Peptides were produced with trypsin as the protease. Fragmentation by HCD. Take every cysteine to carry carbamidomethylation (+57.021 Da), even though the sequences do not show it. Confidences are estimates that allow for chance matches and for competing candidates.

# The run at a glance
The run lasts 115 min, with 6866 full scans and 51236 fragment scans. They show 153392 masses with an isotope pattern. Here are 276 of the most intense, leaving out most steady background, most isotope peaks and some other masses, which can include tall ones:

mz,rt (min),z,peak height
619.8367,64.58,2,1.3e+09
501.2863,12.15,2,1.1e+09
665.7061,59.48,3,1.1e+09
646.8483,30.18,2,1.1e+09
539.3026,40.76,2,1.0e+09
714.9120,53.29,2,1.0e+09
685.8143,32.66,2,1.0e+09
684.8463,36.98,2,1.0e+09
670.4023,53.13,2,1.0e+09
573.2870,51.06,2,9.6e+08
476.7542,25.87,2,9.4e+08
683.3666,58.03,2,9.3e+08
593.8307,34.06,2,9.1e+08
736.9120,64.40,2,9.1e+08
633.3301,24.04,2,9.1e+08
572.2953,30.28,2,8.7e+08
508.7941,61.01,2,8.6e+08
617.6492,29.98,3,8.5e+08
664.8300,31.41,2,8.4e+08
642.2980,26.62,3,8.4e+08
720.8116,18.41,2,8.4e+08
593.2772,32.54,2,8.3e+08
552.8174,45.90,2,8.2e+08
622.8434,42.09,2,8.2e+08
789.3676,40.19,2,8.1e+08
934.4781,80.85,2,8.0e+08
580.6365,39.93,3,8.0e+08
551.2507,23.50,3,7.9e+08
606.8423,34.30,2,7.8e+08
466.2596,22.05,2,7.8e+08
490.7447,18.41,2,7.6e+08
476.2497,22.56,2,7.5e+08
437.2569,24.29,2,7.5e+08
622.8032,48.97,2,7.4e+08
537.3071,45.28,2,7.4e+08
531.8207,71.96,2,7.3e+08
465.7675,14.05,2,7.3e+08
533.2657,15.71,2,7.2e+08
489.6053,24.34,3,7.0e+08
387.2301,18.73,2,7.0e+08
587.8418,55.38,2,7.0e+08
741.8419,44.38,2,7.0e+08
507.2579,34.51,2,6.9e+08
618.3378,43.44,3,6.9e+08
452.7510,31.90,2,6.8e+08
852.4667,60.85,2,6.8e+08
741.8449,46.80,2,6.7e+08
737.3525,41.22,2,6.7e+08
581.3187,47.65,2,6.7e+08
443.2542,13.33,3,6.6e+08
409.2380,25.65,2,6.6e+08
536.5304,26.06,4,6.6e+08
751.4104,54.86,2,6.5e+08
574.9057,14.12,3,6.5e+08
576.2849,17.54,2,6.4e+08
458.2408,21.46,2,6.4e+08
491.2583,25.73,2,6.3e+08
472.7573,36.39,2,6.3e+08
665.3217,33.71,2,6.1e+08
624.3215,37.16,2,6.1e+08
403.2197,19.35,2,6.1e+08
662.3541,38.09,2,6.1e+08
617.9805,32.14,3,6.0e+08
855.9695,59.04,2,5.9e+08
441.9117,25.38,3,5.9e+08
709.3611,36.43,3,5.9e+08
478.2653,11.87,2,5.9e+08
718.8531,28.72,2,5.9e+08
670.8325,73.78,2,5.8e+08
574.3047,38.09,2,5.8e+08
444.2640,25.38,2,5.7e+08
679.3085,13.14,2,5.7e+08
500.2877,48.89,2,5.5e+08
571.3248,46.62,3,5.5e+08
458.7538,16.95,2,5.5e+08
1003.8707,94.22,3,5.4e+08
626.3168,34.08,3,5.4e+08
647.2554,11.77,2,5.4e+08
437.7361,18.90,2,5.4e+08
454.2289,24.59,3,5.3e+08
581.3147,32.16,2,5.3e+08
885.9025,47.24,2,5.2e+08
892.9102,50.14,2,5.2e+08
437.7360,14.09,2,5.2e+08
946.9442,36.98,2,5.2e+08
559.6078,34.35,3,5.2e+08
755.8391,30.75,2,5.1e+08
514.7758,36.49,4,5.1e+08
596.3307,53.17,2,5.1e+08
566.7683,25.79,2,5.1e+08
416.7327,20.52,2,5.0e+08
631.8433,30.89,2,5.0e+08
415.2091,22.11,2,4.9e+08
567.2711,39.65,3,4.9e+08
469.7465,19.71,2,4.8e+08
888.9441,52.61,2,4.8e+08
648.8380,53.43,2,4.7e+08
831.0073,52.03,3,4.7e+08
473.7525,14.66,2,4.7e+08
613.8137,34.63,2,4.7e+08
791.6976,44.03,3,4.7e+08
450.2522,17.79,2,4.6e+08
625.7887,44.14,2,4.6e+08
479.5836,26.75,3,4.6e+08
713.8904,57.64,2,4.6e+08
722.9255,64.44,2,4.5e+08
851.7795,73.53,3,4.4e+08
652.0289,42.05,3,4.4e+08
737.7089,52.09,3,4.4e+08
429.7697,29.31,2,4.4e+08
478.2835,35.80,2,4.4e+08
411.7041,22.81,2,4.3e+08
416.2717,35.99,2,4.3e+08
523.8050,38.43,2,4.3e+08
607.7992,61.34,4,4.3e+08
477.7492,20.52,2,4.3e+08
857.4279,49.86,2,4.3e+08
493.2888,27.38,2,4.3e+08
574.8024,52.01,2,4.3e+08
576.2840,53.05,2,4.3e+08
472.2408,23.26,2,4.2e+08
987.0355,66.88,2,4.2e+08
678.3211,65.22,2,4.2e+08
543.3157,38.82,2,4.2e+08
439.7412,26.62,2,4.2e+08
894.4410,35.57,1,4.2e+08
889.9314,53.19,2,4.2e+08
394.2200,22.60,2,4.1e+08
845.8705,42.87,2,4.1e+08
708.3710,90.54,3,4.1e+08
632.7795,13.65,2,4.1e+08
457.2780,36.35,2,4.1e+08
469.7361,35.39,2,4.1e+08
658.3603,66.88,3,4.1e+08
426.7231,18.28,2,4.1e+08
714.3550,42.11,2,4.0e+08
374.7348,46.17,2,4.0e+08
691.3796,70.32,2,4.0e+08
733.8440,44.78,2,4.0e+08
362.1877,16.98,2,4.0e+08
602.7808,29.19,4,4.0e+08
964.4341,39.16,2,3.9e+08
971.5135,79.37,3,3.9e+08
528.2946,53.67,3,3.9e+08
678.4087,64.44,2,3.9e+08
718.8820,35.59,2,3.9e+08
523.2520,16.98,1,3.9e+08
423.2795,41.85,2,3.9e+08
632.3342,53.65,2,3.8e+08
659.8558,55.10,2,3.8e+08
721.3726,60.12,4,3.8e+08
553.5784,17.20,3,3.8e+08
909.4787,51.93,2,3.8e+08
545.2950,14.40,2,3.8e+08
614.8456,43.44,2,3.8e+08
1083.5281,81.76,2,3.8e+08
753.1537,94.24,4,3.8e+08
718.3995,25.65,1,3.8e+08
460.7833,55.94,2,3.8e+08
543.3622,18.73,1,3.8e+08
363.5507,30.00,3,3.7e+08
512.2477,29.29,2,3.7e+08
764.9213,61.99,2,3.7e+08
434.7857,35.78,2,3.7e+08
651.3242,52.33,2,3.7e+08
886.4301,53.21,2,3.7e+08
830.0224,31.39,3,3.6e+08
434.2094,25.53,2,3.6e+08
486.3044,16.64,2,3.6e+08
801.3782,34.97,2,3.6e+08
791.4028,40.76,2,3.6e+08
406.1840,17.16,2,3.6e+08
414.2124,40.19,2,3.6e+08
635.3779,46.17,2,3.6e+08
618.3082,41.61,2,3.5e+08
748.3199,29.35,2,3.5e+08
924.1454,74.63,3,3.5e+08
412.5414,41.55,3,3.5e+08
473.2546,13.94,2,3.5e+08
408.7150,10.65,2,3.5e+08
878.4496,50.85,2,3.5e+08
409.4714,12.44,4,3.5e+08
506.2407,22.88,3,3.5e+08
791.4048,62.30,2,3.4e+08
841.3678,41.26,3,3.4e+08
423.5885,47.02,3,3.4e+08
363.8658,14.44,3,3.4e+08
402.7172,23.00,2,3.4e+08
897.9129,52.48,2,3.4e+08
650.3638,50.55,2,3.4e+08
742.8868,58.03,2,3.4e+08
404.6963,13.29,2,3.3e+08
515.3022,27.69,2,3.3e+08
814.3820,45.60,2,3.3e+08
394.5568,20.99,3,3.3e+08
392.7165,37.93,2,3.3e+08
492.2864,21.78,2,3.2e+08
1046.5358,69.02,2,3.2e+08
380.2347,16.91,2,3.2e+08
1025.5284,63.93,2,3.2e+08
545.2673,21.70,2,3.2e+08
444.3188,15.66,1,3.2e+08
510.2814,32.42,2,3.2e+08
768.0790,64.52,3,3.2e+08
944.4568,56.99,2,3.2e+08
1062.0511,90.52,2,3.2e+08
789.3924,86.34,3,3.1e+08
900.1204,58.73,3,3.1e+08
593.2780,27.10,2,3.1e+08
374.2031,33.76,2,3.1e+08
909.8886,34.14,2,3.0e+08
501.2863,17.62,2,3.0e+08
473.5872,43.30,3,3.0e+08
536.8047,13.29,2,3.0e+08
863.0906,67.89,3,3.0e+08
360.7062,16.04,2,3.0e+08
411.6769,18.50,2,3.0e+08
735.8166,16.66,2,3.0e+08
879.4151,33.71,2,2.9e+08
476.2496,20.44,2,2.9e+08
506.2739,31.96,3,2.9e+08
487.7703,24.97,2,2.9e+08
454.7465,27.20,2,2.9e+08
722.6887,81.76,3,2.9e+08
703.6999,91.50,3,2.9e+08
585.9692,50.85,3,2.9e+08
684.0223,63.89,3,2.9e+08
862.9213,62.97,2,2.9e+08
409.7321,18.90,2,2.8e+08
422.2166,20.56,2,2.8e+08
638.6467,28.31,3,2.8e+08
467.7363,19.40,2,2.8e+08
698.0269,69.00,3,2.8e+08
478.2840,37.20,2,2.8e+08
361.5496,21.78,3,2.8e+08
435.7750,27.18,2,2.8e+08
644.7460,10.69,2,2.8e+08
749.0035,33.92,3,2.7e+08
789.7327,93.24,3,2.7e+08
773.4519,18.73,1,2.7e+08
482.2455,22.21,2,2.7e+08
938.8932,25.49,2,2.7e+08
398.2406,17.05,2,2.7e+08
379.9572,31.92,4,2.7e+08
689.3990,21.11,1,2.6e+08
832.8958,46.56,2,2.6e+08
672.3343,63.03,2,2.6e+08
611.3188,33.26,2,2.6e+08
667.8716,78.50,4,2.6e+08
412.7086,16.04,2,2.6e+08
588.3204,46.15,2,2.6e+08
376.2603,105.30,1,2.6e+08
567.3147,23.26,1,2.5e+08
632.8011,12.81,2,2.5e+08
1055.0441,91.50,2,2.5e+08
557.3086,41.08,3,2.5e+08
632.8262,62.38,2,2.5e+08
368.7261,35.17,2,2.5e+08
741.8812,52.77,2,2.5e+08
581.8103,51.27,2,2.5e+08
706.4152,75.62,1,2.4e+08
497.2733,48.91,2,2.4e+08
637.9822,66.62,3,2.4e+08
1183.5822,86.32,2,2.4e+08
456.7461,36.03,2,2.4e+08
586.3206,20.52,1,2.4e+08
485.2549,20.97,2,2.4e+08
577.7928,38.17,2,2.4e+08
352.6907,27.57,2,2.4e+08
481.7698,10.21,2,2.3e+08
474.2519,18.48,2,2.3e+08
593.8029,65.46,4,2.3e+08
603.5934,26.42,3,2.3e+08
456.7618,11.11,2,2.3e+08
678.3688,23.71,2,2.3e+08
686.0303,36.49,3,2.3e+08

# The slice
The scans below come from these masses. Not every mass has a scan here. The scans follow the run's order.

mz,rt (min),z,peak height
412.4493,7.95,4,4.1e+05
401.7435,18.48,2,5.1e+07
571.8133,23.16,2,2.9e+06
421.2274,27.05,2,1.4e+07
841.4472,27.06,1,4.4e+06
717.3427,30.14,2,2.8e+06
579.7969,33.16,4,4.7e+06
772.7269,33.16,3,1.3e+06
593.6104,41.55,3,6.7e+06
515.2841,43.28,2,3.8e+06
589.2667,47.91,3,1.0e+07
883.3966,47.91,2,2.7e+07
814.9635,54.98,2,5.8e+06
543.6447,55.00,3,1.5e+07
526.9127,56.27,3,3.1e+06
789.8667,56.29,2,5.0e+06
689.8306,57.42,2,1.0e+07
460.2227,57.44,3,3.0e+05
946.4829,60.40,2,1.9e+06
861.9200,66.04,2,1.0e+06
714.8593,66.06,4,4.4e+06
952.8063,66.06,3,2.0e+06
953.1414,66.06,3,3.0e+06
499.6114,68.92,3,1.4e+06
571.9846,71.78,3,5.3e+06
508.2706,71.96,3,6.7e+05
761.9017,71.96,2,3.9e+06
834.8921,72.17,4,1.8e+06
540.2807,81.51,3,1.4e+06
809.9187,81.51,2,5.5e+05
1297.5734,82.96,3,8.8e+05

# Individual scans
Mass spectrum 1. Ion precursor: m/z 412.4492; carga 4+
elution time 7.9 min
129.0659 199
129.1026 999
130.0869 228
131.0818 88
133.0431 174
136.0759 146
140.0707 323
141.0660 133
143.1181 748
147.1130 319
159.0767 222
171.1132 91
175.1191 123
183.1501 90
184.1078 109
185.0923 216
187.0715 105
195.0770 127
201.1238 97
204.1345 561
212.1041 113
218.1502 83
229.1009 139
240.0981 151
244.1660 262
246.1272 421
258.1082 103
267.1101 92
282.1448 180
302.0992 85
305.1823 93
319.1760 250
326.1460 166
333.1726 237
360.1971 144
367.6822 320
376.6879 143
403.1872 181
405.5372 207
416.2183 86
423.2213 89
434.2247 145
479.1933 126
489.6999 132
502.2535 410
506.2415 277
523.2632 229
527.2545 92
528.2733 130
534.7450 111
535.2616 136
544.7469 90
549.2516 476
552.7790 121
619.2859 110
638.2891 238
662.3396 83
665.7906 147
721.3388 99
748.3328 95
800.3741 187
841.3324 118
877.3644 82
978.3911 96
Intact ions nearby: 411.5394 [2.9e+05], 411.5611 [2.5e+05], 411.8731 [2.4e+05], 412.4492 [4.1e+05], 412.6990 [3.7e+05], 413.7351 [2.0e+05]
Proposed sequence: unassigned

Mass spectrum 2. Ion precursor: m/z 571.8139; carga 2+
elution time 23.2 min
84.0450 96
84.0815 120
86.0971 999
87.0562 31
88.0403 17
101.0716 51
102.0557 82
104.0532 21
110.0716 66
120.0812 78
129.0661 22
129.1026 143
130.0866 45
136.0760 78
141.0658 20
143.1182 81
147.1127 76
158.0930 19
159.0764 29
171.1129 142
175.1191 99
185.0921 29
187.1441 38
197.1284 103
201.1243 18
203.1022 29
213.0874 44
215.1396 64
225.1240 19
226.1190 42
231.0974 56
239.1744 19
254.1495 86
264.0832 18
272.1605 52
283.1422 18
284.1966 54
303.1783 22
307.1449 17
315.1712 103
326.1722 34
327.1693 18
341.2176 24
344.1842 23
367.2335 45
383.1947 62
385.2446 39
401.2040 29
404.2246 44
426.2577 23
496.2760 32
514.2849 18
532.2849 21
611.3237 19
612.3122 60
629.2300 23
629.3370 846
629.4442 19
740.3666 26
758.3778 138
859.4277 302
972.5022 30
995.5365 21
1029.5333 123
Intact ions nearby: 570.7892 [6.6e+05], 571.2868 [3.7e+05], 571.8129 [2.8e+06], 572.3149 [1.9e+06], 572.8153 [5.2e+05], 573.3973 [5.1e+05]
Proposed sequence: LGLTEPQTQR
Conf.: 0.99
Marked peaks: 175.1191 is y1; 303.1783 is y2; 404.2246 is y3; 532.2849 is y4; 629.3370 is y5; 315.1712 is y5^2; 758.3778 is y6; 859.4277 is y7; 972.5022 is y8; 1029.5333 is y9; 171.1129 is b2; 284.1966 is b3; 385.2446 is b4; 514.2849 is b5; 158.0930 is y1-NH3; 611.3237 is y5-H2O; 612.3122 is y5-NH3; 740.3666 is y6-H2O; 367.2335 is b4-H2O; 496.2760 is b5-H2O; 143.1182 is a2; 187.1441 is internal LT-CO; 197.1284 is internal LT-H2O; 203.1022 is internal TE-CO; 213.0874 is internal TE-H2O; 215.1396 is internal LT; 226.1190 is internal PQ; 231.0974 is internal TE; 254.1495 is internal GLT-H2O; 272.1605 is internal GLT; 326.1722 is internal LTE-H2O; 327.1693 is internal PQT; 344.1842 is internal LTE; 401.2040 is internal GLTE; 84.0450 is imm(E-H2O); 86.0971 is imm(L/I); 101.0716 is imm(Q); 102.0557 is imm(E)

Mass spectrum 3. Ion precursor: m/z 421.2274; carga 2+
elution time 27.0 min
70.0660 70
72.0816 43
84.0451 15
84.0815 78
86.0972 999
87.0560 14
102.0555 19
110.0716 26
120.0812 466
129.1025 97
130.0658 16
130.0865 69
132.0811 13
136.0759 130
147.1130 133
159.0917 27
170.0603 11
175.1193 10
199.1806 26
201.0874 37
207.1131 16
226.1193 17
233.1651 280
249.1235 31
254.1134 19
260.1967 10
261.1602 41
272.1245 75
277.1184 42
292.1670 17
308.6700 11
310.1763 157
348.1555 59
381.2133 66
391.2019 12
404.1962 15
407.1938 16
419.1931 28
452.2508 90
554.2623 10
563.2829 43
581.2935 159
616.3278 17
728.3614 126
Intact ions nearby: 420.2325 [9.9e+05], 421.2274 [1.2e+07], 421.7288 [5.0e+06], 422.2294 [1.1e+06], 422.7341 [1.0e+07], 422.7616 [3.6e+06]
Proposed sequence: LFEAAYK
Conf.: 0.99
Marked peaks: 147.1130 is y1; 310.1763 is y2; 381.2133 is y3; 452.2508 is y4; 581.2935 is y5; 728.3614 is y6; 261.1602 is b2; 129.1025 is y1-H2O; 130.0865 is y1-NH3; 292.1670 is y2-H2O; 563.2829 is y5-H2O; 233.1651 is a2; 201.0874 is internal EA; 249.1235 is internal FE-CO; 254.1134 is internal EAA-H2O; 272.1245 is internal EAA; 277.1184 is internal FE; 348.1555 is internal FEA; 419.1931 is internal FEAA; 84.0451 is imm(E-H2O); 84.0815 is imm(K-NH3); 86.0972 is imm(L/I); 102.0555 is imm(E); 120.0812 is imm(F); 136.0759 is imm(Y)

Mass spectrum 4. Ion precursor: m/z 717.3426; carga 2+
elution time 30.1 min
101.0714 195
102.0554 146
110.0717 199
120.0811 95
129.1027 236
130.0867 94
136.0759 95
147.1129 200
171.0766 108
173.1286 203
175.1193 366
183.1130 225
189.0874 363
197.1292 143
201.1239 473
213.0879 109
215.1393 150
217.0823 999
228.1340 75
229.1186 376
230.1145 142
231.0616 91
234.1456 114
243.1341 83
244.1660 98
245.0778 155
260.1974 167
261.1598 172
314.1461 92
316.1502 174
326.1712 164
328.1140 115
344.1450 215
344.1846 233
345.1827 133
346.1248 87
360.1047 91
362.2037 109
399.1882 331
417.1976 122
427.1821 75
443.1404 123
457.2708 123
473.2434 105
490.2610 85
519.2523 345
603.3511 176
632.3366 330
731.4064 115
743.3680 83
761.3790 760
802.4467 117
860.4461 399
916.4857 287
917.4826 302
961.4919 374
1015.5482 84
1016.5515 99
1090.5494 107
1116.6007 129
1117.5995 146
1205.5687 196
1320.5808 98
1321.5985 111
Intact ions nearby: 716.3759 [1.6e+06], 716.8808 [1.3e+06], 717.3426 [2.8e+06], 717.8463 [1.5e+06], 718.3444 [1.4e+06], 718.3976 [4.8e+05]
Proposed sequence: LDDETVELSQER
Conf.: 0.99
Marked peaks: 175.1193 is y1; 519.2523 is y4; 632.3366 is y5; 761.3790 is y6; 860.4461 is y7; 961.4919 is y8; 1205.5687 is y10; 1320.5808 is y11; 229.1186 is b2; 344.1450 is b3; 743.3680 is y6-H2O; 201.1239 is a2; 316.1502 is a3; 328.1140 is internal DET-H2O; 346.1248 is internal DET; 360.1047 is internal DDE; 101.0714 is imm(Q); 102.0554 is imm(E)
Further peaks fit a co-eluting peptide: SEVTVNAQLQQSK, 2+, precursor 716.38. Ions: 147.1129 is y1; 217.0823 is b2; 234.1456 is y2; 362.2037 is y3; 417.1976 is b4; 490.2610 is y4; 731.4064 is y6; 802.4467 is y7; 916.4857 is y8; 1015.5482 is y9; 1116.6007 is y10

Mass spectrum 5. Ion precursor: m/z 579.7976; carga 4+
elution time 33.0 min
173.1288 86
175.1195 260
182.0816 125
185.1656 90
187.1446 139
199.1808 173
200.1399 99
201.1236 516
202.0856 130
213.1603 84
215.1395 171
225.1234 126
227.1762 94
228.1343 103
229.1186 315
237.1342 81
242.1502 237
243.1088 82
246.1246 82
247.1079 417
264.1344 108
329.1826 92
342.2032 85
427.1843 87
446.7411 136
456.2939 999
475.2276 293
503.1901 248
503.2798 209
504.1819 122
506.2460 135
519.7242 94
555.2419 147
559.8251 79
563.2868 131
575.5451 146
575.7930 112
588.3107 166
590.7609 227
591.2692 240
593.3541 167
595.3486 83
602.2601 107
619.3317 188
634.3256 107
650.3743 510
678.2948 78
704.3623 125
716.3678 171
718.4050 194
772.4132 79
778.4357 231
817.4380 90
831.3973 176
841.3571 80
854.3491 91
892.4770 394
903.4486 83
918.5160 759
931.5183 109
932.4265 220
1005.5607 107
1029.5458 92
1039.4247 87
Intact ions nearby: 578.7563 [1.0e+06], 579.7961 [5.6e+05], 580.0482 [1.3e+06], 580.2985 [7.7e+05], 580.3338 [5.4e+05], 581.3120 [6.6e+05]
Proposed sequence: QYNDVHNQGAALLNQGHPAIR
Conf.: 0.90
Marked peaks: 175.1195 is y1; 456.2939 is y4; 593.3541 is y5; 650.3743 is y6; 778.4357 is y7; 892.4770 is y8; 446.7411 is y8^2; 1005.5607 is y9; 503.2798 is y9^2; 559.8251 is y10^2; 595.3486 is y11^2; 503.1901 is b4-H2O; 602.2601 is b5-H2O; 854.3491 is b7-NH3; 427.1843 is b7-H2O^2; 1039.4247 is b9-NH3; 519.7242 is b9-H2O^2; 555.2419 is b10-H2O^2; 590.7609 is b11-H2O^2; 264.1344 is a2; 575.5451 is precursor-NH3^4; 199.1808 is internal LL-CO; 200.1399 is internal LN-CO; 227.1762 is internal LL; 228.1343 is internal LN; 237.1342 is internal VH; 243.1088 is internal NQ; 575.7930 is precursor-NH3^4 13C
Further peaks fit a co-eluting peptide: LQSIVLTEEK, 2+, precursor 580.33. Ions: 242.1502 is b2; 329.1826 is b3; 506.2460 is y4; 619.3317 is y5; 718.4050 is y6; 918.5160 is y8

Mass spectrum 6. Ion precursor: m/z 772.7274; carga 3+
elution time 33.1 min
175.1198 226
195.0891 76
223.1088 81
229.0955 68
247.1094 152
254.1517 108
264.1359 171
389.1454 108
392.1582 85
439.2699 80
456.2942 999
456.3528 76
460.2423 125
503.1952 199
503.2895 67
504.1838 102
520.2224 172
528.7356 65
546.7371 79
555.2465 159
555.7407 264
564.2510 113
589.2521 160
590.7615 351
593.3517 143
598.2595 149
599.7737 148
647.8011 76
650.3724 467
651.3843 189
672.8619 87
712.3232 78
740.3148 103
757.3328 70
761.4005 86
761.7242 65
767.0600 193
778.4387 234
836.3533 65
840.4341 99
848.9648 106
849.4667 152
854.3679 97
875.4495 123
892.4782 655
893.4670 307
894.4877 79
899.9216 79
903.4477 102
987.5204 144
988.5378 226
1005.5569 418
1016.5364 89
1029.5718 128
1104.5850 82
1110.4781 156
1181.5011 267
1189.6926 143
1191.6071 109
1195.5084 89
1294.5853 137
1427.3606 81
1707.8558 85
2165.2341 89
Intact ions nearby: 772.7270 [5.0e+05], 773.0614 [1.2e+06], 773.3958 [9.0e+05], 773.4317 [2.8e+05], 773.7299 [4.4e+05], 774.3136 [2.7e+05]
The same neutral mass as scan 5, in a different charge state and at about the same time. The peaks in common include scan 5's y1, y4, y5, y6, y7, y8, y9 and y9^2.
Proposed sequence: QYNDVHNQGAALLNQGHPAIR
Conf.: 0.99
Marked peaks: 175.1198 is y1; 456.2942 is y4; 593.3517 is y5; 650.3724 is y6; 778.4387 is y7; 892.4782 is y8; 1005.5569 is y9; 503.2895 is y9^2; 1189.6926 is y11; 848.9648 is y16^2; 757.3328 is b6; 528.7356 is b9^2; 564.2510 is b10^2; 599.7737 is b11^2; 439.2699 is y4-NH3; 761.4005 is y7-NH3; 875.4495 is y8-NH3; 988.5378 is y9-NH3; 840.4341 is y16-NH3^2; 389.1454 is b3-NH3; 503.1952 is b4-H2O; 504.1838 is b4-NH3; 740.3148 is b6-NH3; 520.2224 is b9-NH3^2; 1110.4781 is b10-NH3; 555.2465 is b10-H2O^2; 555.7407 is b10-NH3^2; 1181.5011 is b11-NH3; 590.7615 is b11-H2O^2; 1294.5853 is b12-NH3; 647.8011 is b12-NH3^2; 264.1359 is a2; 767.0600 is precursor-NH3^3; 195.0891 is internal GH; 849.4667 is y16^2 13C

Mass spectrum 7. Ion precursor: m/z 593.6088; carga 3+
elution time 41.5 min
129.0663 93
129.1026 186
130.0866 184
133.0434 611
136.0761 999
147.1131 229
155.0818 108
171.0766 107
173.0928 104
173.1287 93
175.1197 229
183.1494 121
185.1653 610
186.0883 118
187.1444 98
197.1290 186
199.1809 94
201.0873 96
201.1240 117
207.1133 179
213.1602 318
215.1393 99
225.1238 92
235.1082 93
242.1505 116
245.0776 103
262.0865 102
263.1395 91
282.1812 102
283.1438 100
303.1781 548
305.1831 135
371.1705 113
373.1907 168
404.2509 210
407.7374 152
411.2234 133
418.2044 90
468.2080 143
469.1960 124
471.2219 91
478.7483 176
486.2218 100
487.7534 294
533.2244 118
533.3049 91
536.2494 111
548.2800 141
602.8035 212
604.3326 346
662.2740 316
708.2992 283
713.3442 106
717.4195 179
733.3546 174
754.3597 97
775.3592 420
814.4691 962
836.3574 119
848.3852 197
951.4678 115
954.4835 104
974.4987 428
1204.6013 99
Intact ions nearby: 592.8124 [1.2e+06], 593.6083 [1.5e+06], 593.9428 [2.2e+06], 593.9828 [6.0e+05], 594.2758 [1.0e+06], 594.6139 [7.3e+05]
Proposed sequence: QIEDLNYQLEDDQR
Conf.: 0.55
Next best: QLEDLNYQLEDDQR, 0.35
I/L variants: identical fragment masses.
Marked peaks, assuming the first: 175.1197 is y1; 303.1781 is y2; 418.2044 is y3; 662.2740 is y5; 775.3592 is y6; 242.1505 is b2; 486.2218 is b4; 713.3442 is b6; 225.1238 is b2-NH3; 468.2080 is b4-H2O; 469.1960 is b4-NH3; 136.0761 is imm(Y)

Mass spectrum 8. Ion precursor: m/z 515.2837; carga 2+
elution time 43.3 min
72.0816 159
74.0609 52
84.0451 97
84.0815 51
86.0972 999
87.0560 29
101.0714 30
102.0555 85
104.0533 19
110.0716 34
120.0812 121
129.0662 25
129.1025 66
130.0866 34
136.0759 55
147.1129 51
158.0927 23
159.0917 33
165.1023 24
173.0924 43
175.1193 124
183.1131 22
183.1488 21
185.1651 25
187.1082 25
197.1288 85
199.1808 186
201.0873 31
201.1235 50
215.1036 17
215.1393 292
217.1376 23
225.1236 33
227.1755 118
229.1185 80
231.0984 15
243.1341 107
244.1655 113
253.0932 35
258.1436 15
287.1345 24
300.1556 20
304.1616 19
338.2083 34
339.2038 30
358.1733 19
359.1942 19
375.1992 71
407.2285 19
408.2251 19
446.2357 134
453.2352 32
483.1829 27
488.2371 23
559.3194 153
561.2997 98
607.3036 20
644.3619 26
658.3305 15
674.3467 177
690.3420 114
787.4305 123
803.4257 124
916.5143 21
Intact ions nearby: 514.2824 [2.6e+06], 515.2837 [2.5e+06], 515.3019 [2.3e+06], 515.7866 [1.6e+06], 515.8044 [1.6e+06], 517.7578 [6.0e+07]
Proposed sequence: ELLDLAAER
Conf.: 0.99
Marked peaks: 175.1193 is y1; 304.1616 is y2; 375.1992 is y3; 446.2357 is y4; 559.3194 is y5; 674.3467 is y6; 787.4305 is y7; 243.1341 is b2; 158.0927 is y1-NH3; 287.1345 is y2-NH3; 358.1733 is y3-NH3; 225.1236 is b2-H2O; 338.2083 is b3-H2O; 453.2352 is b4-H2O; 102.0555 is a1; 215.1393 is a2; 173.0924 is internal AE-CO; 201.0873 is internal AE; 201.1235 is internal LD-CO; 229.1185 is internal LD; 300.1556 is internal DLA; 84.0451 is imm(E-H2O); 86.0972 is imm(L/I)
Further peaks fit a co-eluting peptide: LLIEGLSER, 2+, precursor 515.30. Ions: 227.1755 is b2; 561.2997 is y5; 690.3420 is y6; 803.4257 is y7; 916.5143 is y8

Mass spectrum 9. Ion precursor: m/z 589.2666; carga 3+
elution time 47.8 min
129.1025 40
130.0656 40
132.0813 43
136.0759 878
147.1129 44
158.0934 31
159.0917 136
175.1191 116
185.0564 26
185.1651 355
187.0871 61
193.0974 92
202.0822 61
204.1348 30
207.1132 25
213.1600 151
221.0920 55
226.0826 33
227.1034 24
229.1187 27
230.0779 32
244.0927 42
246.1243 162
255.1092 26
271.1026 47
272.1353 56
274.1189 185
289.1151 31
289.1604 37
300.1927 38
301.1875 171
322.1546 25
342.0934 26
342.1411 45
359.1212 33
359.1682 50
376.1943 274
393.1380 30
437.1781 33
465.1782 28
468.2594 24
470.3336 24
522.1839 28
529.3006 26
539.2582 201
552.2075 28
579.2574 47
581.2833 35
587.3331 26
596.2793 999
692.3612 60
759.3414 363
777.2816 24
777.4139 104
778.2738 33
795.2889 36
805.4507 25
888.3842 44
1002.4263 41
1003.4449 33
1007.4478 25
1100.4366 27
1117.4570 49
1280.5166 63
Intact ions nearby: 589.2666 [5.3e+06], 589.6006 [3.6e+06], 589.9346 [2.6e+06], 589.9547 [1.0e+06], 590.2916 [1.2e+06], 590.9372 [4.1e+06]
Proposed sequence: LVSWYDNEYGYSNR
Conf.: 0.99
Marked peaks: 175.1191 is y1; 289.1604 is y2; 376.1943 is y3; 539.2582 is y4; 596.2793 is y5; 759.3414 is y6; 888.3842 is y7; 1002.4263 is y8; 1117.4570 is y9; 1280.5166 is y10; 213.1600 is b2; 300.1927 is b3; 1007.4478 is b8; 158.0934 is y1-NH3; 272.1353 is y2-NH3; 359.1682 is y3-NH3; 579.2574 is y5-NH3; 1100.4366 is y9-NH3; 468.2594 is b4-H2O; 185.1651 is a2; 193.0974 is internal YG-CO; 202.0822 is internal SN; 221.0920 is internal YG; 226.0826 is internal NE-H2O; 230.0779 is internal DN; 244.0927 is internal NE; 246.1243 is internal SW-CO; 274.1189 is internal SW; 359.1212 is internal DNE; 393.1380 is internal YDN; 465.1782 is internal WYD; 522.1839 is internal YDNE; 552.2075 is internal SWYD; 136.0759 is imm(Y); 159.0917 is imm(W)

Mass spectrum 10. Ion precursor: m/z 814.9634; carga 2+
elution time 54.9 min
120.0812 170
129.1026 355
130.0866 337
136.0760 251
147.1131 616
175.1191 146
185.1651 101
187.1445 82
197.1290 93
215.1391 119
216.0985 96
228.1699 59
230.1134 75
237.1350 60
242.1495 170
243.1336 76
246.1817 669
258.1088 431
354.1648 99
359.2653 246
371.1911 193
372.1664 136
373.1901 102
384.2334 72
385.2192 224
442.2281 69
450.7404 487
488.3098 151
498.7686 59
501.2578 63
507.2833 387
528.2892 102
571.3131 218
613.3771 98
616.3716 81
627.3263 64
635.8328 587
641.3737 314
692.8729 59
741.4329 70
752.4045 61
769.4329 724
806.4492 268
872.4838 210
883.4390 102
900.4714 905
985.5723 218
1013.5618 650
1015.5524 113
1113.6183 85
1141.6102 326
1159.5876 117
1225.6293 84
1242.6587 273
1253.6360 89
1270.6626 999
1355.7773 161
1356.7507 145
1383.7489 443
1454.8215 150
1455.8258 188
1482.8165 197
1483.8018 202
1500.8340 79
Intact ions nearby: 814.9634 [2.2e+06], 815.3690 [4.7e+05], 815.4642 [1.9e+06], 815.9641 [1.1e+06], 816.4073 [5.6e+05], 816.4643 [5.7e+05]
Proposed sequence: RVQSGIQMLQEIVK
Conf.: 0.99
Marked peaks: 147.1131 is y1; 246.1817 is y2; 359.2653 is y3; 488.3098 is y4; 616.3716 is y5; 384.2334 is b3; 528.2892 is b5; 641.3737 is b6; 769.4329 is b7; 385.2192 is b7^2; 900.4714 is b8; 450.7404 is b8^2; 1013.5618 is b9; 507.2833 is b9^2; 1141.6102 is b10; 571.3131 is b10^2; 1270.6626 is b11; 635.8328 is b11^2; 1383.7489 is b12; 1482.8165 is b13; 129.1026 is y1-H2O; 130.0866 is y1-NH3; 228.1699 is y2-H2O; 1454.8215 is y13-H2O; 752.4045 is b7-NH3; 883.4390 is b8-NH3; 442.2281 is b8-NH3^2; 498.7686 is b9-NH3^2; 1253.6360 is b11-NH3; 627.3263 is b11-NH3^2; 613.3771 is a6; 741.4329 is a7; 872.4838 is a8; 1113.6183 is a10; 1242.6587 is a11; 806.4492 is precursor-NH3^2; 215.1391 is internal EI-CO; 216.0985 is internal QS; 230.1134 is internal QE-CO; 242.1495 is internal IQ; 243.1336 is internal EI; 258.1088 is internal QE; 371.1911 is internal LQE; 373.1901 is internal IQM; 1455.8258 is y13-H2O 13C

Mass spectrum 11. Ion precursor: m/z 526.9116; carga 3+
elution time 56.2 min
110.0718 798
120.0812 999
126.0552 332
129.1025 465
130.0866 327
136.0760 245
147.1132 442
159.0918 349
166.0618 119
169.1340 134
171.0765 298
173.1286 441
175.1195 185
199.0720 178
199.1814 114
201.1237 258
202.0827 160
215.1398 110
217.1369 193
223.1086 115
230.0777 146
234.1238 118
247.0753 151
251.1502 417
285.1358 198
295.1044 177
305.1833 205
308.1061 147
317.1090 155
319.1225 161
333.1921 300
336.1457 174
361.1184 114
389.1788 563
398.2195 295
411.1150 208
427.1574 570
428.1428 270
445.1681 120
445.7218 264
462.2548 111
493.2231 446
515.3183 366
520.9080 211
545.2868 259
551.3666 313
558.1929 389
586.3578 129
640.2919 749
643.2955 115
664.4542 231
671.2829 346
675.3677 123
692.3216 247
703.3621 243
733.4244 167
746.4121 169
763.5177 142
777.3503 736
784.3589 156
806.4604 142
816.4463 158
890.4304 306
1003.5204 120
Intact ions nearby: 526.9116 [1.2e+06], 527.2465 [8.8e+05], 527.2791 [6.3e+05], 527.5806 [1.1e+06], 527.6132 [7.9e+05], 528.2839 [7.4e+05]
Proposed sequence: QSNDMLIHFCWK
Conf.: 0.99
Marked peaks: 147.1132 is y1; 333.1921 is y2; 493.2231 is y3; 640.2919 is y4; 777.3503 is y5; 389.1788 is y5^2; 890.4304 is y6; 445.7218 is y6^2; 1003.5204 is y7; 445.1681 is b4; 129.1025 is y1-H2O; 130.0866 is y1-NH3; 199.0720 is b2-NH3; 427.1574 is b4-H2O; 428.1428 is b4-NH3; 558.1929 is b5-H2O; 671.2829 is b6-H2O; 784.3589 is b7-H2O; 520.9080 is precursor-H2O^3; 202.0827 is internal SN; 230.0777 is internal ND; 247.0753 is internal DM; 285.1358 is internal HF; 308.1061 is internal FC; 317.1090 is internal SND; 361.1184 is internal NDM; 110.0718 is imm(H); 120.0812 is imm(F); 159.0918 is imm(W)
Further peaks fit a co-eluting peptide: LHFFM[Oxidation]PGFAPLSAK, 3+, precursor 526.94. Ions: 251.1502 is b2; 305.1833 is y3; 398.2195 is b3; 515.3183 is y5; 545.2868 is b4; 586.3578 is y6; 692.3216 is b5; 733.4244 is y7

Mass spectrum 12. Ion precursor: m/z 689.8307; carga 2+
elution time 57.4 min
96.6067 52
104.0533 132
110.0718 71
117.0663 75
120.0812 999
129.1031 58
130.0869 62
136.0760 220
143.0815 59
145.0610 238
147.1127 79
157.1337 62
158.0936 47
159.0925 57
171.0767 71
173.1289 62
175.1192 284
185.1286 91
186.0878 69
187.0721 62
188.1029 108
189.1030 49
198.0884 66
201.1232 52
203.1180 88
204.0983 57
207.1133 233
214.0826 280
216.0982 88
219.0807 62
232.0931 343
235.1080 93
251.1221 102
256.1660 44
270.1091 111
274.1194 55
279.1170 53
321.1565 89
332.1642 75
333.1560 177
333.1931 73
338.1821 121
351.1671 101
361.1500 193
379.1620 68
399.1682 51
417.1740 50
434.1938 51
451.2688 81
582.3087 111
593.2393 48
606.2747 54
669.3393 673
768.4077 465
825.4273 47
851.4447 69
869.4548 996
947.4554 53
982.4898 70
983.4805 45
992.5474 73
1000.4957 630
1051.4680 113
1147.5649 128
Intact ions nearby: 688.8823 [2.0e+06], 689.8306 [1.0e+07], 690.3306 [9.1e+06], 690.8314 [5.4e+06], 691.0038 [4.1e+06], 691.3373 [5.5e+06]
Proposed sequence: SGSFMTVSMLYR
Conf.: 0.99
Marked peaks: 175.1192 is y1; 338.1821 is y2; 451.2688 is y3; 582.3087 is y4; 669.3393 is y5; 768.4077 is y6; 869.4548 is y7; 1000.4957 is y8; 1147.5649 is y9; 145.0610 is b2; 232.0931 is b3; 379.1620 is b4; 158.0936 is y1-NH3; 321.1565 is y2-NH3; 851.4447 is y7-H2O; 982.4898 is y8-H2O; 214.0826 is b3-H2O; 361.1500 is b4-H2O; 593.2393 is b6-H2O; 117.0663 is a2; 204.0983 is a3; 351.1671 is a4; 173.1289 is internal TV-CO; 201.1232 is internal TV; 207.1133 is internal SF-CO; 219.0807 is internal SM; 235.1080 is internal SF; 251.1221 is internal FM-CO; 279.1170 is internal FM; 332.1642 is internal MTV; 104.0533 is imm(M); 120.0812 is imm(F); 136.0760 is imm(Y)

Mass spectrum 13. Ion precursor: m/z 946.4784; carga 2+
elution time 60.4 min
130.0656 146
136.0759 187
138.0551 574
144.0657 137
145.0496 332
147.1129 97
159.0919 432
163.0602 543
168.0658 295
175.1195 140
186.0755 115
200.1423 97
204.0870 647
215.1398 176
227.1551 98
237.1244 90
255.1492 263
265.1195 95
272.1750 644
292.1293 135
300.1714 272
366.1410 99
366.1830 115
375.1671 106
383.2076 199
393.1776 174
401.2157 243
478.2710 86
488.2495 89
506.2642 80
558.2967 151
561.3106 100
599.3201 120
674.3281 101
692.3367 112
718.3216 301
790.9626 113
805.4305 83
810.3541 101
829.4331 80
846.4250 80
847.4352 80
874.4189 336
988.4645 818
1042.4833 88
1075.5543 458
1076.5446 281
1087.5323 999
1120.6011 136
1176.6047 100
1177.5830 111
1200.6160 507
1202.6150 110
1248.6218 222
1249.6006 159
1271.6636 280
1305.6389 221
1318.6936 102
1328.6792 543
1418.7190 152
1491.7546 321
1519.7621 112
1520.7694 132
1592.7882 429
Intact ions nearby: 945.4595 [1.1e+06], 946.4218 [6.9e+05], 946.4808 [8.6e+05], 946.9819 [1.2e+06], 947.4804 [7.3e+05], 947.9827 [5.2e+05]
Proposed sequence: WLTYGAIVNGVCGQTPR
Conf.: 0.99
Marked peaks: 175.1195 is y1; 272.1750 is y2; 558.2967 is y5; 718.3216 is y6; 874.4189 is y8; 988.4645 is y9; 1087.5323 is y10; 1200.6160 is y11; 1271.6636 is y12; 1328.6792 is y13; 1491.7546 is y14; 1592.7882 is y15; 300.1714 is b2; 401.2157 is b3; 692.3367 is b6; 805.4305 is b7; 1075.5543 is b10; 1519.7621 is b14; 255.1492 is y2-NH3; 383.2076 is b3-H2O; 674.3281 is b6-H2O; 215.1398 is internal LT; 237.1244 is internal TY-CO; 265.1195 is internal TY; 292.1293 is internal YGA; 393.1776 is internal TYGA; 136.0759 is imm(Y); 159.0919 is imm(W); 1520.7694 is b14 13C

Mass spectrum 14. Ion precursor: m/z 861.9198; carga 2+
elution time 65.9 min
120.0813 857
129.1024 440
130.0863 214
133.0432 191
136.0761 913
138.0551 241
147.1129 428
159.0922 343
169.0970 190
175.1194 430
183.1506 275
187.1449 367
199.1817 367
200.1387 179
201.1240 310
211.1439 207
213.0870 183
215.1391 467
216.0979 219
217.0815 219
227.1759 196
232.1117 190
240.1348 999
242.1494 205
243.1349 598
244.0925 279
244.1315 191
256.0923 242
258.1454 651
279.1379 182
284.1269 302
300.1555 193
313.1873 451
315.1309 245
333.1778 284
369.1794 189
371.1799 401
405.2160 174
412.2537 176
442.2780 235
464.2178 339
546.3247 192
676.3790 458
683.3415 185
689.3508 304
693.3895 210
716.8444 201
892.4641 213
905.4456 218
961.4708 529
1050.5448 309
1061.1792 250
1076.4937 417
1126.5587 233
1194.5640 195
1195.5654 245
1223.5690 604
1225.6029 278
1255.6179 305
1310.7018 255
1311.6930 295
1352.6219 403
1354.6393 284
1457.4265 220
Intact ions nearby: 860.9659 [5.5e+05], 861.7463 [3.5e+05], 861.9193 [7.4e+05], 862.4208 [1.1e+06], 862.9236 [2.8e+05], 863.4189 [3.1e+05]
Proposed sequence: GSILEFDTPDALMADK
Conf.: 0.99
Marked peaks: 147.1129 is y1; 333.1778 is y3; 464.2178 is y4; 961.4708 is y9; 1076.4937 is y10; 1223.5690 is y11; 1352.6219 is y12; 258.1454 is b3; 129.1024 is y1-H2O; 130.0863 is y1-NH3; 244.1315 is y2-H2O; 240.1348 is b3-H2O; 284.1269 is internal PDA; 300.1555 is internal DAL; 120.0813 is imm(F)

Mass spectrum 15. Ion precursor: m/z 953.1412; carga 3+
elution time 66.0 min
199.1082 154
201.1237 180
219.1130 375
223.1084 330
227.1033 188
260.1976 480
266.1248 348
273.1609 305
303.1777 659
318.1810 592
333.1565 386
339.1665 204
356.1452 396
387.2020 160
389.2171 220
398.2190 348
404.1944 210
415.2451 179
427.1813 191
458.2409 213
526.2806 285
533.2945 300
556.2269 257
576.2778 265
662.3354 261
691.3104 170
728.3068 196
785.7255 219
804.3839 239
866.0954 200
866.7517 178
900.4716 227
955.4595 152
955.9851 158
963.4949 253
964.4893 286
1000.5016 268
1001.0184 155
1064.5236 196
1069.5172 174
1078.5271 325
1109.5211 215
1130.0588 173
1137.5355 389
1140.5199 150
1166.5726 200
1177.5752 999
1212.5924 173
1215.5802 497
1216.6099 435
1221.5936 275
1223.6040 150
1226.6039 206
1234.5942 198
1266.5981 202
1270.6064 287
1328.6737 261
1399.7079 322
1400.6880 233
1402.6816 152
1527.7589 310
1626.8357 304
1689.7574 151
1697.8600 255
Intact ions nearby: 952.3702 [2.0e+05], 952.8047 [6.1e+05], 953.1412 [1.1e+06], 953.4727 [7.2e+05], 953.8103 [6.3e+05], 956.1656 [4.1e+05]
Proposed sequence: LFHQISTLNLSEAHQWFIDSADQR via the M+1 peak
Conf.: 0.75
Next best: LFHQISTLN[Deamidated]LSEAHQWFIDSADQR, 0.10
Deamidation and a 13C precursor both add about 1 Da.
Marked peaks, assuming the first: 303.1777 is y2; 576.2778 is y5; 691.3104 is y6; 804.3839 is y7; 1137.5355 is y9; 1689.7574 is y14; 1109.5211 is y19^2; 866.0954 is y22^3; 398.2190 is b3; 526.2806 is b4; 1221.5936 is y21-NH3^2

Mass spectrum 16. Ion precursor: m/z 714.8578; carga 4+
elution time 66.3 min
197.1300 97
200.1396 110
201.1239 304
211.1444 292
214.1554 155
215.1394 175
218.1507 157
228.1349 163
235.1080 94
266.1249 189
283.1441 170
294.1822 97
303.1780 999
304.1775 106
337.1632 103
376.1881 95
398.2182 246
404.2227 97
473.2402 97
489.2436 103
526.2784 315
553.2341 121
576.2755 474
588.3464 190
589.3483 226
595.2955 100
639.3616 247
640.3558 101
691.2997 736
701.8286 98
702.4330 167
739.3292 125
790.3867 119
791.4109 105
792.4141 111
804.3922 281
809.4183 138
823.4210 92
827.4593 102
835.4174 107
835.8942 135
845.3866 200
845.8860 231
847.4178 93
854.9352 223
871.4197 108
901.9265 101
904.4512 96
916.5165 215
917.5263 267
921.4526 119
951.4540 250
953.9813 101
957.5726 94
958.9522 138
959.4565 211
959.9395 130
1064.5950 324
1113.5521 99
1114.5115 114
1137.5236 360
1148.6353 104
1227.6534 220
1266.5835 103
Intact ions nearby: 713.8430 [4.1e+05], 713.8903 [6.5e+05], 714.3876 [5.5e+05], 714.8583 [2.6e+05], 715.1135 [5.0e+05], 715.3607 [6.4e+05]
Proposed sequence: LFHQISTLNLSEAHQWFIDSADQR
Conf.: 0.99
Marked peaks: 303.1780 is y2; 489.2436 is y4; 576.2755 is y5; 691.2997 is y6; 804.3922 is y7; 951.4540 is y8; 1137.5236 is y9; 701.8286 is y11^2; 845.3866 is y14^2; 901.9265 is y15^2; 958.9522 is y16^2; 398.2182 is b3; 526.2784 is b4; 639.3616 is b5; 337.1632 is internal AHQ; 376.1881 is internal FID; 845.8860 is y14^2 13C; 959.4565 is y16^2 13C

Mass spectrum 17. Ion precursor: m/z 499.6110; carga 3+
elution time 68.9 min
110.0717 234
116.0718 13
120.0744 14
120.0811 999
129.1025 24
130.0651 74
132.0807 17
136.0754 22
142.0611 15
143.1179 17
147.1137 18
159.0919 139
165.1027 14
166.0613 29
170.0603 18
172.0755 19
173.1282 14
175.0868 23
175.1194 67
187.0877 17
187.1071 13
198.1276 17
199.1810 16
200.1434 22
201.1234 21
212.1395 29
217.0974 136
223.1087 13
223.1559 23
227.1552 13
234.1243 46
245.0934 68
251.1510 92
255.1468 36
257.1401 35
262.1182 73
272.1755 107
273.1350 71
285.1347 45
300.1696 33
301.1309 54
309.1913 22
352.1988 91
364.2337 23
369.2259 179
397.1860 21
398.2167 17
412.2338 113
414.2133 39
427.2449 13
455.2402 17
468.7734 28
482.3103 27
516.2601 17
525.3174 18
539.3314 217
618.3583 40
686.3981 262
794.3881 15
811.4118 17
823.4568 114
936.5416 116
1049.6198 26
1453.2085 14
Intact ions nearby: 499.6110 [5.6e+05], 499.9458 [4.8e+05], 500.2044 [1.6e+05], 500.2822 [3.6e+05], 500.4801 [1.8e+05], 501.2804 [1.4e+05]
Proposed sequence: FNWILHFGLPPR
Conf.: 0.99
Marked peaks: 175.1194 is y1; 272.1755 is y2; 369.2259 is y3; 482.3103 is y4; 539.3314 is y5; 686.3981 is y6; 823.4568 is y7; 412.2338 is y7^2; 936.5416 is y8; 468.7734 is y8^2; 1049.6198 is y9; 525.3174 is y9^2; 618.3583 is y10^2; 262.1182 is b2; 255.1468 is y2-NH3; 352.1988 is y3-NH3; 245.0934 is b2-NH3; 234.1243 is a2; 223.1559 is internal LH-CO; 251.1510 is internal LH; 257.1401 is internal HF-CO; 273.1350 is internal NW-CO; 285.1347 is internal HF; 300.1696 is internal WI; 301.1309 is internal NW; 364.2337 is internal ILH; 398.2167 is internal LHF; 414.2133 is internal NWI; 455.2402 is internal LHFG; 110.0717 is imm(H); 120.0811 is imm(F); 159.0919 is imm(W)

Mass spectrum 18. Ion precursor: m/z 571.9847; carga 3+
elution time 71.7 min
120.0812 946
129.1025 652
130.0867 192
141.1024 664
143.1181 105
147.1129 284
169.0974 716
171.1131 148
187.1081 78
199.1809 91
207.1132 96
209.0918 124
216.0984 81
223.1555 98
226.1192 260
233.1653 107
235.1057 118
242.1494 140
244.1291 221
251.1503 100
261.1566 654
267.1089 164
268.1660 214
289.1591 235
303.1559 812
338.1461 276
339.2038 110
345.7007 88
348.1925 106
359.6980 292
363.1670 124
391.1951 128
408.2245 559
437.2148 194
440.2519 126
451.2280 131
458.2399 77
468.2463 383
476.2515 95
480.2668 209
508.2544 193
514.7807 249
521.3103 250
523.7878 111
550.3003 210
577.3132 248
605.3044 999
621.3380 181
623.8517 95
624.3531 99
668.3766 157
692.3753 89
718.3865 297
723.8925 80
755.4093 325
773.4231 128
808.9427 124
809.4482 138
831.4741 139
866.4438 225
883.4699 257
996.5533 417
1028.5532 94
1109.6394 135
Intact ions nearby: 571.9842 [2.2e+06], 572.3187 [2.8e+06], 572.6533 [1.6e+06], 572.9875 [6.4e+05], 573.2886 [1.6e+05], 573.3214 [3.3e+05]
Proposed sequence: PAVAEHIIQSFLFNK
Conf.: 0.99
Marked peaks: 147.1129 is y1; 261.1566 is y2; 408.2245 is y3; 521.3103 is y4; 668.3766 is y5; 755.4093 is y6; 883.4699 is y7; 996.5533 is y8; 1109.6394 is y9; 623.8517 is y10^2; 723.8925 is y12^2; 773.4231 is y13^2; 808.9427 is y14^2; 169.0974 is b2; 268.1660 is b3; 339.2038 is b4; 468.2463 is b5; 605.3044 is b6; 303.1559 is b6^2; 718.3865 is b7; 359.6980 is b7^2; 831.4741 is b8; 480.2668 is b9^2; 523.7878 is b10^2; 129.1025 is y1-H2O; 130.0867 is y1-NH3; 244.1291 is y2-NH3; 391.1951 is y3-NH3; 866.4438 is y7-NH3; 1028.5532 is b10-H2O; 514.7807 is b10-H2O^2; 141.1024 is a2; 440.2519 is a5; 577.3132 is a6; 143.1181 is internal AV-CO; 171.1131 is internal AV; 207.1132 is internal SF-CO; 216.0984 is internal QS; 223.1555 is internal HI-CO; 235.1057 is internal SF; 242.1494 is internal IQ; 251.1503 is internal HI; 267.1089 is internal EH; 338.1461 is internal AEH; 348.1925 is internal SFL; 363.1670 is internal QSF; 437.2148 is internal VAEH; 451.2280 is internal AEHI; 476.2515 is internal IQSF; 120.0812 is imm(F); 624.3531 is y10^2 13C; 809.4482 is y14^2 13C

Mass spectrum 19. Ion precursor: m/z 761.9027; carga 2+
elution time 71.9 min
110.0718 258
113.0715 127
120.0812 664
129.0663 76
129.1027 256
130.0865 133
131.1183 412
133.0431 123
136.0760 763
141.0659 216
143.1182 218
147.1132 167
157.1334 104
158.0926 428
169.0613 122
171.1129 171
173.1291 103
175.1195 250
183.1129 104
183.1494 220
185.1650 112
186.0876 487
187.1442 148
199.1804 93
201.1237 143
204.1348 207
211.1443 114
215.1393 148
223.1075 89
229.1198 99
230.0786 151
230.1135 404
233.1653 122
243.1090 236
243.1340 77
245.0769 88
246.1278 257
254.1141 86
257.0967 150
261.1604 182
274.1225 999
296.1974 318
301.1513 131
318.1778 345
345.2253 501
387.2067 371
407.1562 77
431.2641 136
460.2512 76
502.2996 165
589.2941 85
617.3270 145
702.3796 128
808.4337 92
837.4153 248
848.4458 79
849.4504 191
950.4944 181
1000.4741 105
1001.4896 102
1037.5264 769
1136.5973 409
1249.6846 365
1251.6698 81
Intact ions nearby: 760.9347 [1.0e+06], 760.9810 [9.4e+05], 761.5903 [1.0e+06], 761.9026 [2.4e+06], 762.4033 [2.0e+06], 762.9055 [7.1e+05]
Proposed sequence: LCLVSTFLEDGIR
Conf.: 0.99
Marked peaks: 175.1195 is y1; 345.2253 is y3; 460.2512 is y4; 589.2941 is y5; 702.3796 is y6; 849.4504 is y7; 950.4944 is y8; 1037.5264 is y9; 1136.5973 is y10; 1249.6846 is y11; 274.1225 is b2; 387.2067 is b3; 158.0926 is y1-NH3; 246.1278 is a2; 120.0812 is imm(F); 133.0431 is imm(C(cam))

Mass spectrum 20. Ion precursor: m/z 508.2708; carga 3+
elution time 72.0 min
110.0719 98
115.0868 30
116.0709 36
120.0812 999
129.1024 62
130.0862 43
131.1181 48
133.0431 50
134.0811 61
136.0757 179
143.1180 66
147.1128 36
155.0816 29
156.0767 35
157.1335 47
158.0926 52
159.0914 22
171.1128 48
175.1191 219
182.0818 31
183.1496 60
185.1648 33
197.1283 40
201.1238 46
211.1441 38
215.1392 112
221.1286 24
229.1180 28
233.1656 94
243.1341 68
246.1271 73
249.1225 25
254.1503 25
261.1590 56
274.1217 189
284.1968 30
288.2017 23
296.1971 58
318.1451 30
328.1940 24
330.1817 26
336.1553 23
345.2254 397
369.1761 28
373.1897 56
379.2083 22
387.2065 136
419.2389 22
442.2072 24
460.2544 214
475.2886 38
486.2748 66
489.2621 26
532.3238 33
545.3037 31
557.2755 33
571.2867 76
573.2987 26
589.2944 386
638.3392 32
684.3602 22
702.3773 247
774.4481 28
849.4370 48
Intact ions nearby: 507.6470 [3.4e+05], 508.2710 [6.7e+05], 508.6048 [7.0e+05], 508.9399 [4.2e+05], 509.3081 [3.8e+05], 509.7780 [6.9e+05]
The same neutral mass as scan 19, at another charge and at about the same time. The peaks in common include scan 19's b2, b3, y1, y3, y4, y5, y6 and y7.
Proposed sequence: LCLVSTFLEDGIR
Conf.: 0.99
Marked peaks: 175.1191 is y1; 288.2017 is y2; 345.2254 is y3; 460.2544 is y4; 589.2944 is y5; 702.3773 is y6; 849.4370 is y7; 274.1217 is b2; 387.2065 is b3; 486.2748 is b4; 158.0926 is y1-NH3; 328.1940 is y3-NH3; 571.2867 is y5-H2O; 684.3602 is y6-H2O; 246.1271 is a2; 143.1180 is internal GI-CO; 171.1128 is internal GI; 215.1392 is internal LE-CO; 221.1286 is internal TF-CO; 233.1656 is internal FL-CO; 243.1341 is internal LE; 249.1225 is internal TF; 261.1590 is internal FL; 318.1451 is internal STF-H2O; 336.1553 is internal STF; 373.1897 is internal CLV; 120.0812 is imm(F); 133.0431 is imm(C(cam))

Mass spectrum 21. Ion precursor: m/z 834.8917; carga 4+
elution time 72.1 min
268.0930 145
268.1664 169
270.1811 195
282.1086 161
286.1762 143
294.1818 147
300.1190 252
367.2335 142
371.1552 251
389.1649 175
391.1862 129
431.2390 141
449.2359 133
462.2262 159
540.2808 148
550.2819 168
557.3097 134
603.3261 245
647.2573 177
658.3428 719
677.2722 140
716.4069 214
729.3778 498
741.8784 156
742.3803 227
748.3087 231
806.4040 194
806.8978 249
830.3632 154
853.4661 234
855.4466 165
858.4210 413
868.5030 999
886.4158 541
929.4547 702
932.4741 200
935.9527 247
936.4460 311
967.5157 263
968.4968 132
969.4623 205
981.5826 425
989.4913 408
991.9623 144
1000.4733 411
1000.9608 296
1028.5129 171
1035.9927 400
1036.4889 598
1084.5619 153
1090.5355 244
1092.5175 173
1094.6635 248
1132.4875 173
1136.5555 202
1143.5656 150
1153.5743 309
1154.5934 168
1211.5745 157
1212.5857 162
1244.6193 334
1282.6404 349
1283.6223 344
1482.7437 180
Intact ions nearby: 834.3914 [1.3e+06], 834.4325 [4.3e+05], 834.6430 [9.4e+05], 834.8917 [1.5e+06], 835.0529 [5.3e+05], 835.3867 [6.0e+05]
Proposed sequence: SSATDSQAVDTSLAEVCESLEWNHLATHFK via the M+3 peak
Conf.: 0.99
Marked peaks: 294.1818 is y2; 431.2390 is y3; 603.3261 is y5; 716.4069 is y6; 853.4661 is y7; 967.5157 is y8; 1153.5743 is y9; 1282.6404 is y10; 1482.7437 is y12; 741.8784 is y12^2; 806.4040 is y13^2; 886.4158 is y14^2; 935.9527 is y15^2; 1000.4733 is y16^2; 1035.9927 is y17^2; 1092.5175 is y18^2; 677.2722 is b7; 748.3087 is b8; 1136.5555 is y9-NH3; 991.9623 is y16-NH3^2; 830.3632 is b9-NH3; 1132.4875 is b12-H2O; 268.1664 is internal LAT-H2O; 286.1762 is internal LAT; 742.3803 is y12^2 13C; 936.4460 is y15^2 13C; 1036.4889 is y17^2 13C

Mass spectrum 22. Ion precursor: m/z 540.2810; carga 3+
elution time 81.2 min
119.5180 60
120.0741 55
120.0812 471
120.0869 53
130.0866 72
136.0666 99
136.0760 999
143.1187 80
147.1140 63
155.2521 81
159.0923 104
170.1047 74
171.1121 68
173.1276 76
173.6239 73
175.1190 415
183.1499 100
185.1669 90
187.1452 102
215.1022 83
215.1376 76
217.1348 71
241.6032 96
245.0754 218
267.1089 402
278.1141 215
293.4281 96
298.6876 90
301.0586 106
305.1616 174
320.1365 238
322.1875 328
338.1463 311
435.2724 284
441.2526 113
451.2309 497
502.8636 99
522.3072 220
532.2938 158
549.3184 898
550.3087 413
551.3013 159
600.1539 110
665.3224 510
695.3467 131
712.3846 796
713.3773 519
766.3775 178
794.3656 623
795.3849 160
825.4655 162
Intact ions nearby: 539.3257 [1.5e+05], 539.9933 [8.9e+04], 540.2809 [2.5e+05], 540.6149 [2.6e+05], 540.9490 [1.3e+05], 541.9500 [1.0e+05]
Proposed sequence: HEALVDELYNLFR
Conf.: 0.99
Marked peaks: 175.1190 is y1; 322.1875 is y2; 435.2724 is y3; 549.3184 is y4; 712.3846 is y5; 825.4655 is y6; 267.1089 is b2; 338.1463 is b3; 451.2309 is b4; 665.3224 is b6; 794.3656 is b7; 305.1616 is y2-NH3; 695.3467 is y5-NH3; 320.1365 is b3-H2O; 532.2938 is b5-H2O; 766.3775 is a7; 215.1022 is internal VD; 245.0754 is internal DE; 278.1141 is internal YN; 120.0812 is imm(F); 136.0760 is imm(Y)

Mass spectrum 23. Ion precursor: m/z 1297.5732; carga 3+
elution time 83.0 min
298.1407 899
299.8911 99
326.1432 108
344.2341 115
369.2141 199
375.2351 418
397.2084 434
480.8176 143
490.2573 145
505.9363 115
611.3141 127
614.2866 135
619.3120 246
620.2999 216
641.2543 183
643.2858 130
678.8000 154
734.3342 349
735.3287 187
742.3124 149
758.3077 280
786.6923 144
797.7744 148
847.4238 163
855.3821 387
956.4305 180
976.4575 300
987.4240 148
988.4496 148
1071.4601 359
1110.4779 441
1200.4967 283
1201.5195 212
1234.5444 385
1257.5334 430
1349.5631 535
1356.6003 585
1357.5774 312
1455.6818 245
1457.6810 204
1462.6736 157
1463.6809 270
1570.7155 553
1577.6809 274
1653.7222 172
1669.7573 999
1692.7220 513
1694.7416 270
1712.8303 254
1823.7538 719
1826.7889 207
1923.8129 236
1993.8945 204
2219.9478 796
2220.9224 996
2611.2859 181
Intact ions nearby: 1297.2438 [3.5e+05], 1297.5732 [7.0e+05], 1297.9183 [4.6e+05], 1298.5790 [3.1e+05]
Proposed sequence: SHTAEDTLTDEGVVDVPEAVMDDIDEEELDEDISR via the M+2 peak
Conf.: 0.99
Marked peaks: 375.2351 is y3; 490.2573 is y4; 619.3120 is y5; 734.3342 is y6; 847.4238 is y7; 976.4575 is y8; 1234.5444 is y10; 1349.5631 is y11; 1462.6736 is y12; 1577.6809 is y13; 1692.7220 is y14; 1823.7538 is y15; 2219.9478 is y19; 1110.4779 is y19^2; 326.1432 is b3; 641.2543 is b6; 742.3124 is b7; 855.3821 is b8; 956.4305 is b9; 1071.4601 is b10; 1200.4967 is b11; 1257.5334 is b12; 1356.6003 is b13; 678.8000 is b13^2; 1455.6818 is b14; 1570.7155 is b15; 1669.7573 is b16; 298.1407 is internal PEA; 397.2084 is internal VPEA; 1463.6809 is y12 13C

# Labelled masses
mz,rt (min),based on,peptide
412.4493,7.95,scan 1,unassigned
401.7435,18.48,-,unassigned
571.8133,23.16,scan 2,LGLTEPQTQR
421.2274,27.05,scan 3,LFEAAYK
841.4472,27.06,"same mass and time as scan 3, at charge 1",LFEAAYK
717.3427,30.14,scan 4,LDDETVELSQER
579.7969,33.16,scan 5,QYNDVHNQGAALLNQGHPAIR
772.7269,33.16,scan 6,QYNDVHNQGAALLNQGHPAIR
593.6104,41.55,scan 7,QIEDLNYQLEDDQR (I or L uncertain)
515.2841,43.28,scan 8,ELLDLAAER
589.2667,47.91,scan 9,LVSWYDNEYGYSNR
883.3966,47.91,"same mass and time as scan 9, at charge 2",LVSWYDNEYGYSNR
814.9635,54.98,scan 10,RVQSGIQMLQEIVK
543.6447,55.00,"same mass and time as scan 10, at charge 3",RVQSGIQMLQEIVK
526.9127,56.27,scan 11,QSNDMLIHFCWK
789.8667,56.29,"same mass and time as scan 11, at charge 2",QSNDMLIHFCWK
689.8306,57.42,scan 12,SGSFMTVSMLYR
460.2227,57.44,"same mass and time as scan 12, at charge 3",SGSFMTVSMLYR
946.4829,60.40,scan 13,WLTYGAIVNGVCGQTPR
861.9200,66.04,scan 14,GSILEFDTPDALMADK
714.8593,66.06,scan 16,LFHQISTLNLSEAHQWFIDSADQR
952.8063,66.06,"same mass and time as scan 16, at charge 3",LFHQISTLNLSEAHQWFIDSADQR
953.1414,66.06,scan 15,LFHQISTLNLSEAHQWFIDSADQR via the M+1 peak (uncertain)
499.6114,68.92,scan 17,FNWILHFGLPPR
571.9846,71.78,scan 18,PAVAEHIIQSFLFNK
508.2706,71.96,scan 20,LCLVSTFLEDGIR
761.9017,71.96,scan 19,LCLVSTFLEDGIR
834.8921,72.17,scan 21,SSATDSQAVDTSLAEVCESLEWNHLATHFK via the M+3 peak
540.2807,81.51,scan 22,HEALVDELYNLFR
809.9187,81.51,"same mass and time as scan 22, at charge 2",HEALVDELYNLFR
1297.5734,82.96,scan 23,SHTAEDTLTDEGVVDVPEAVMDDIDEEELDEDISR via the M+2 peak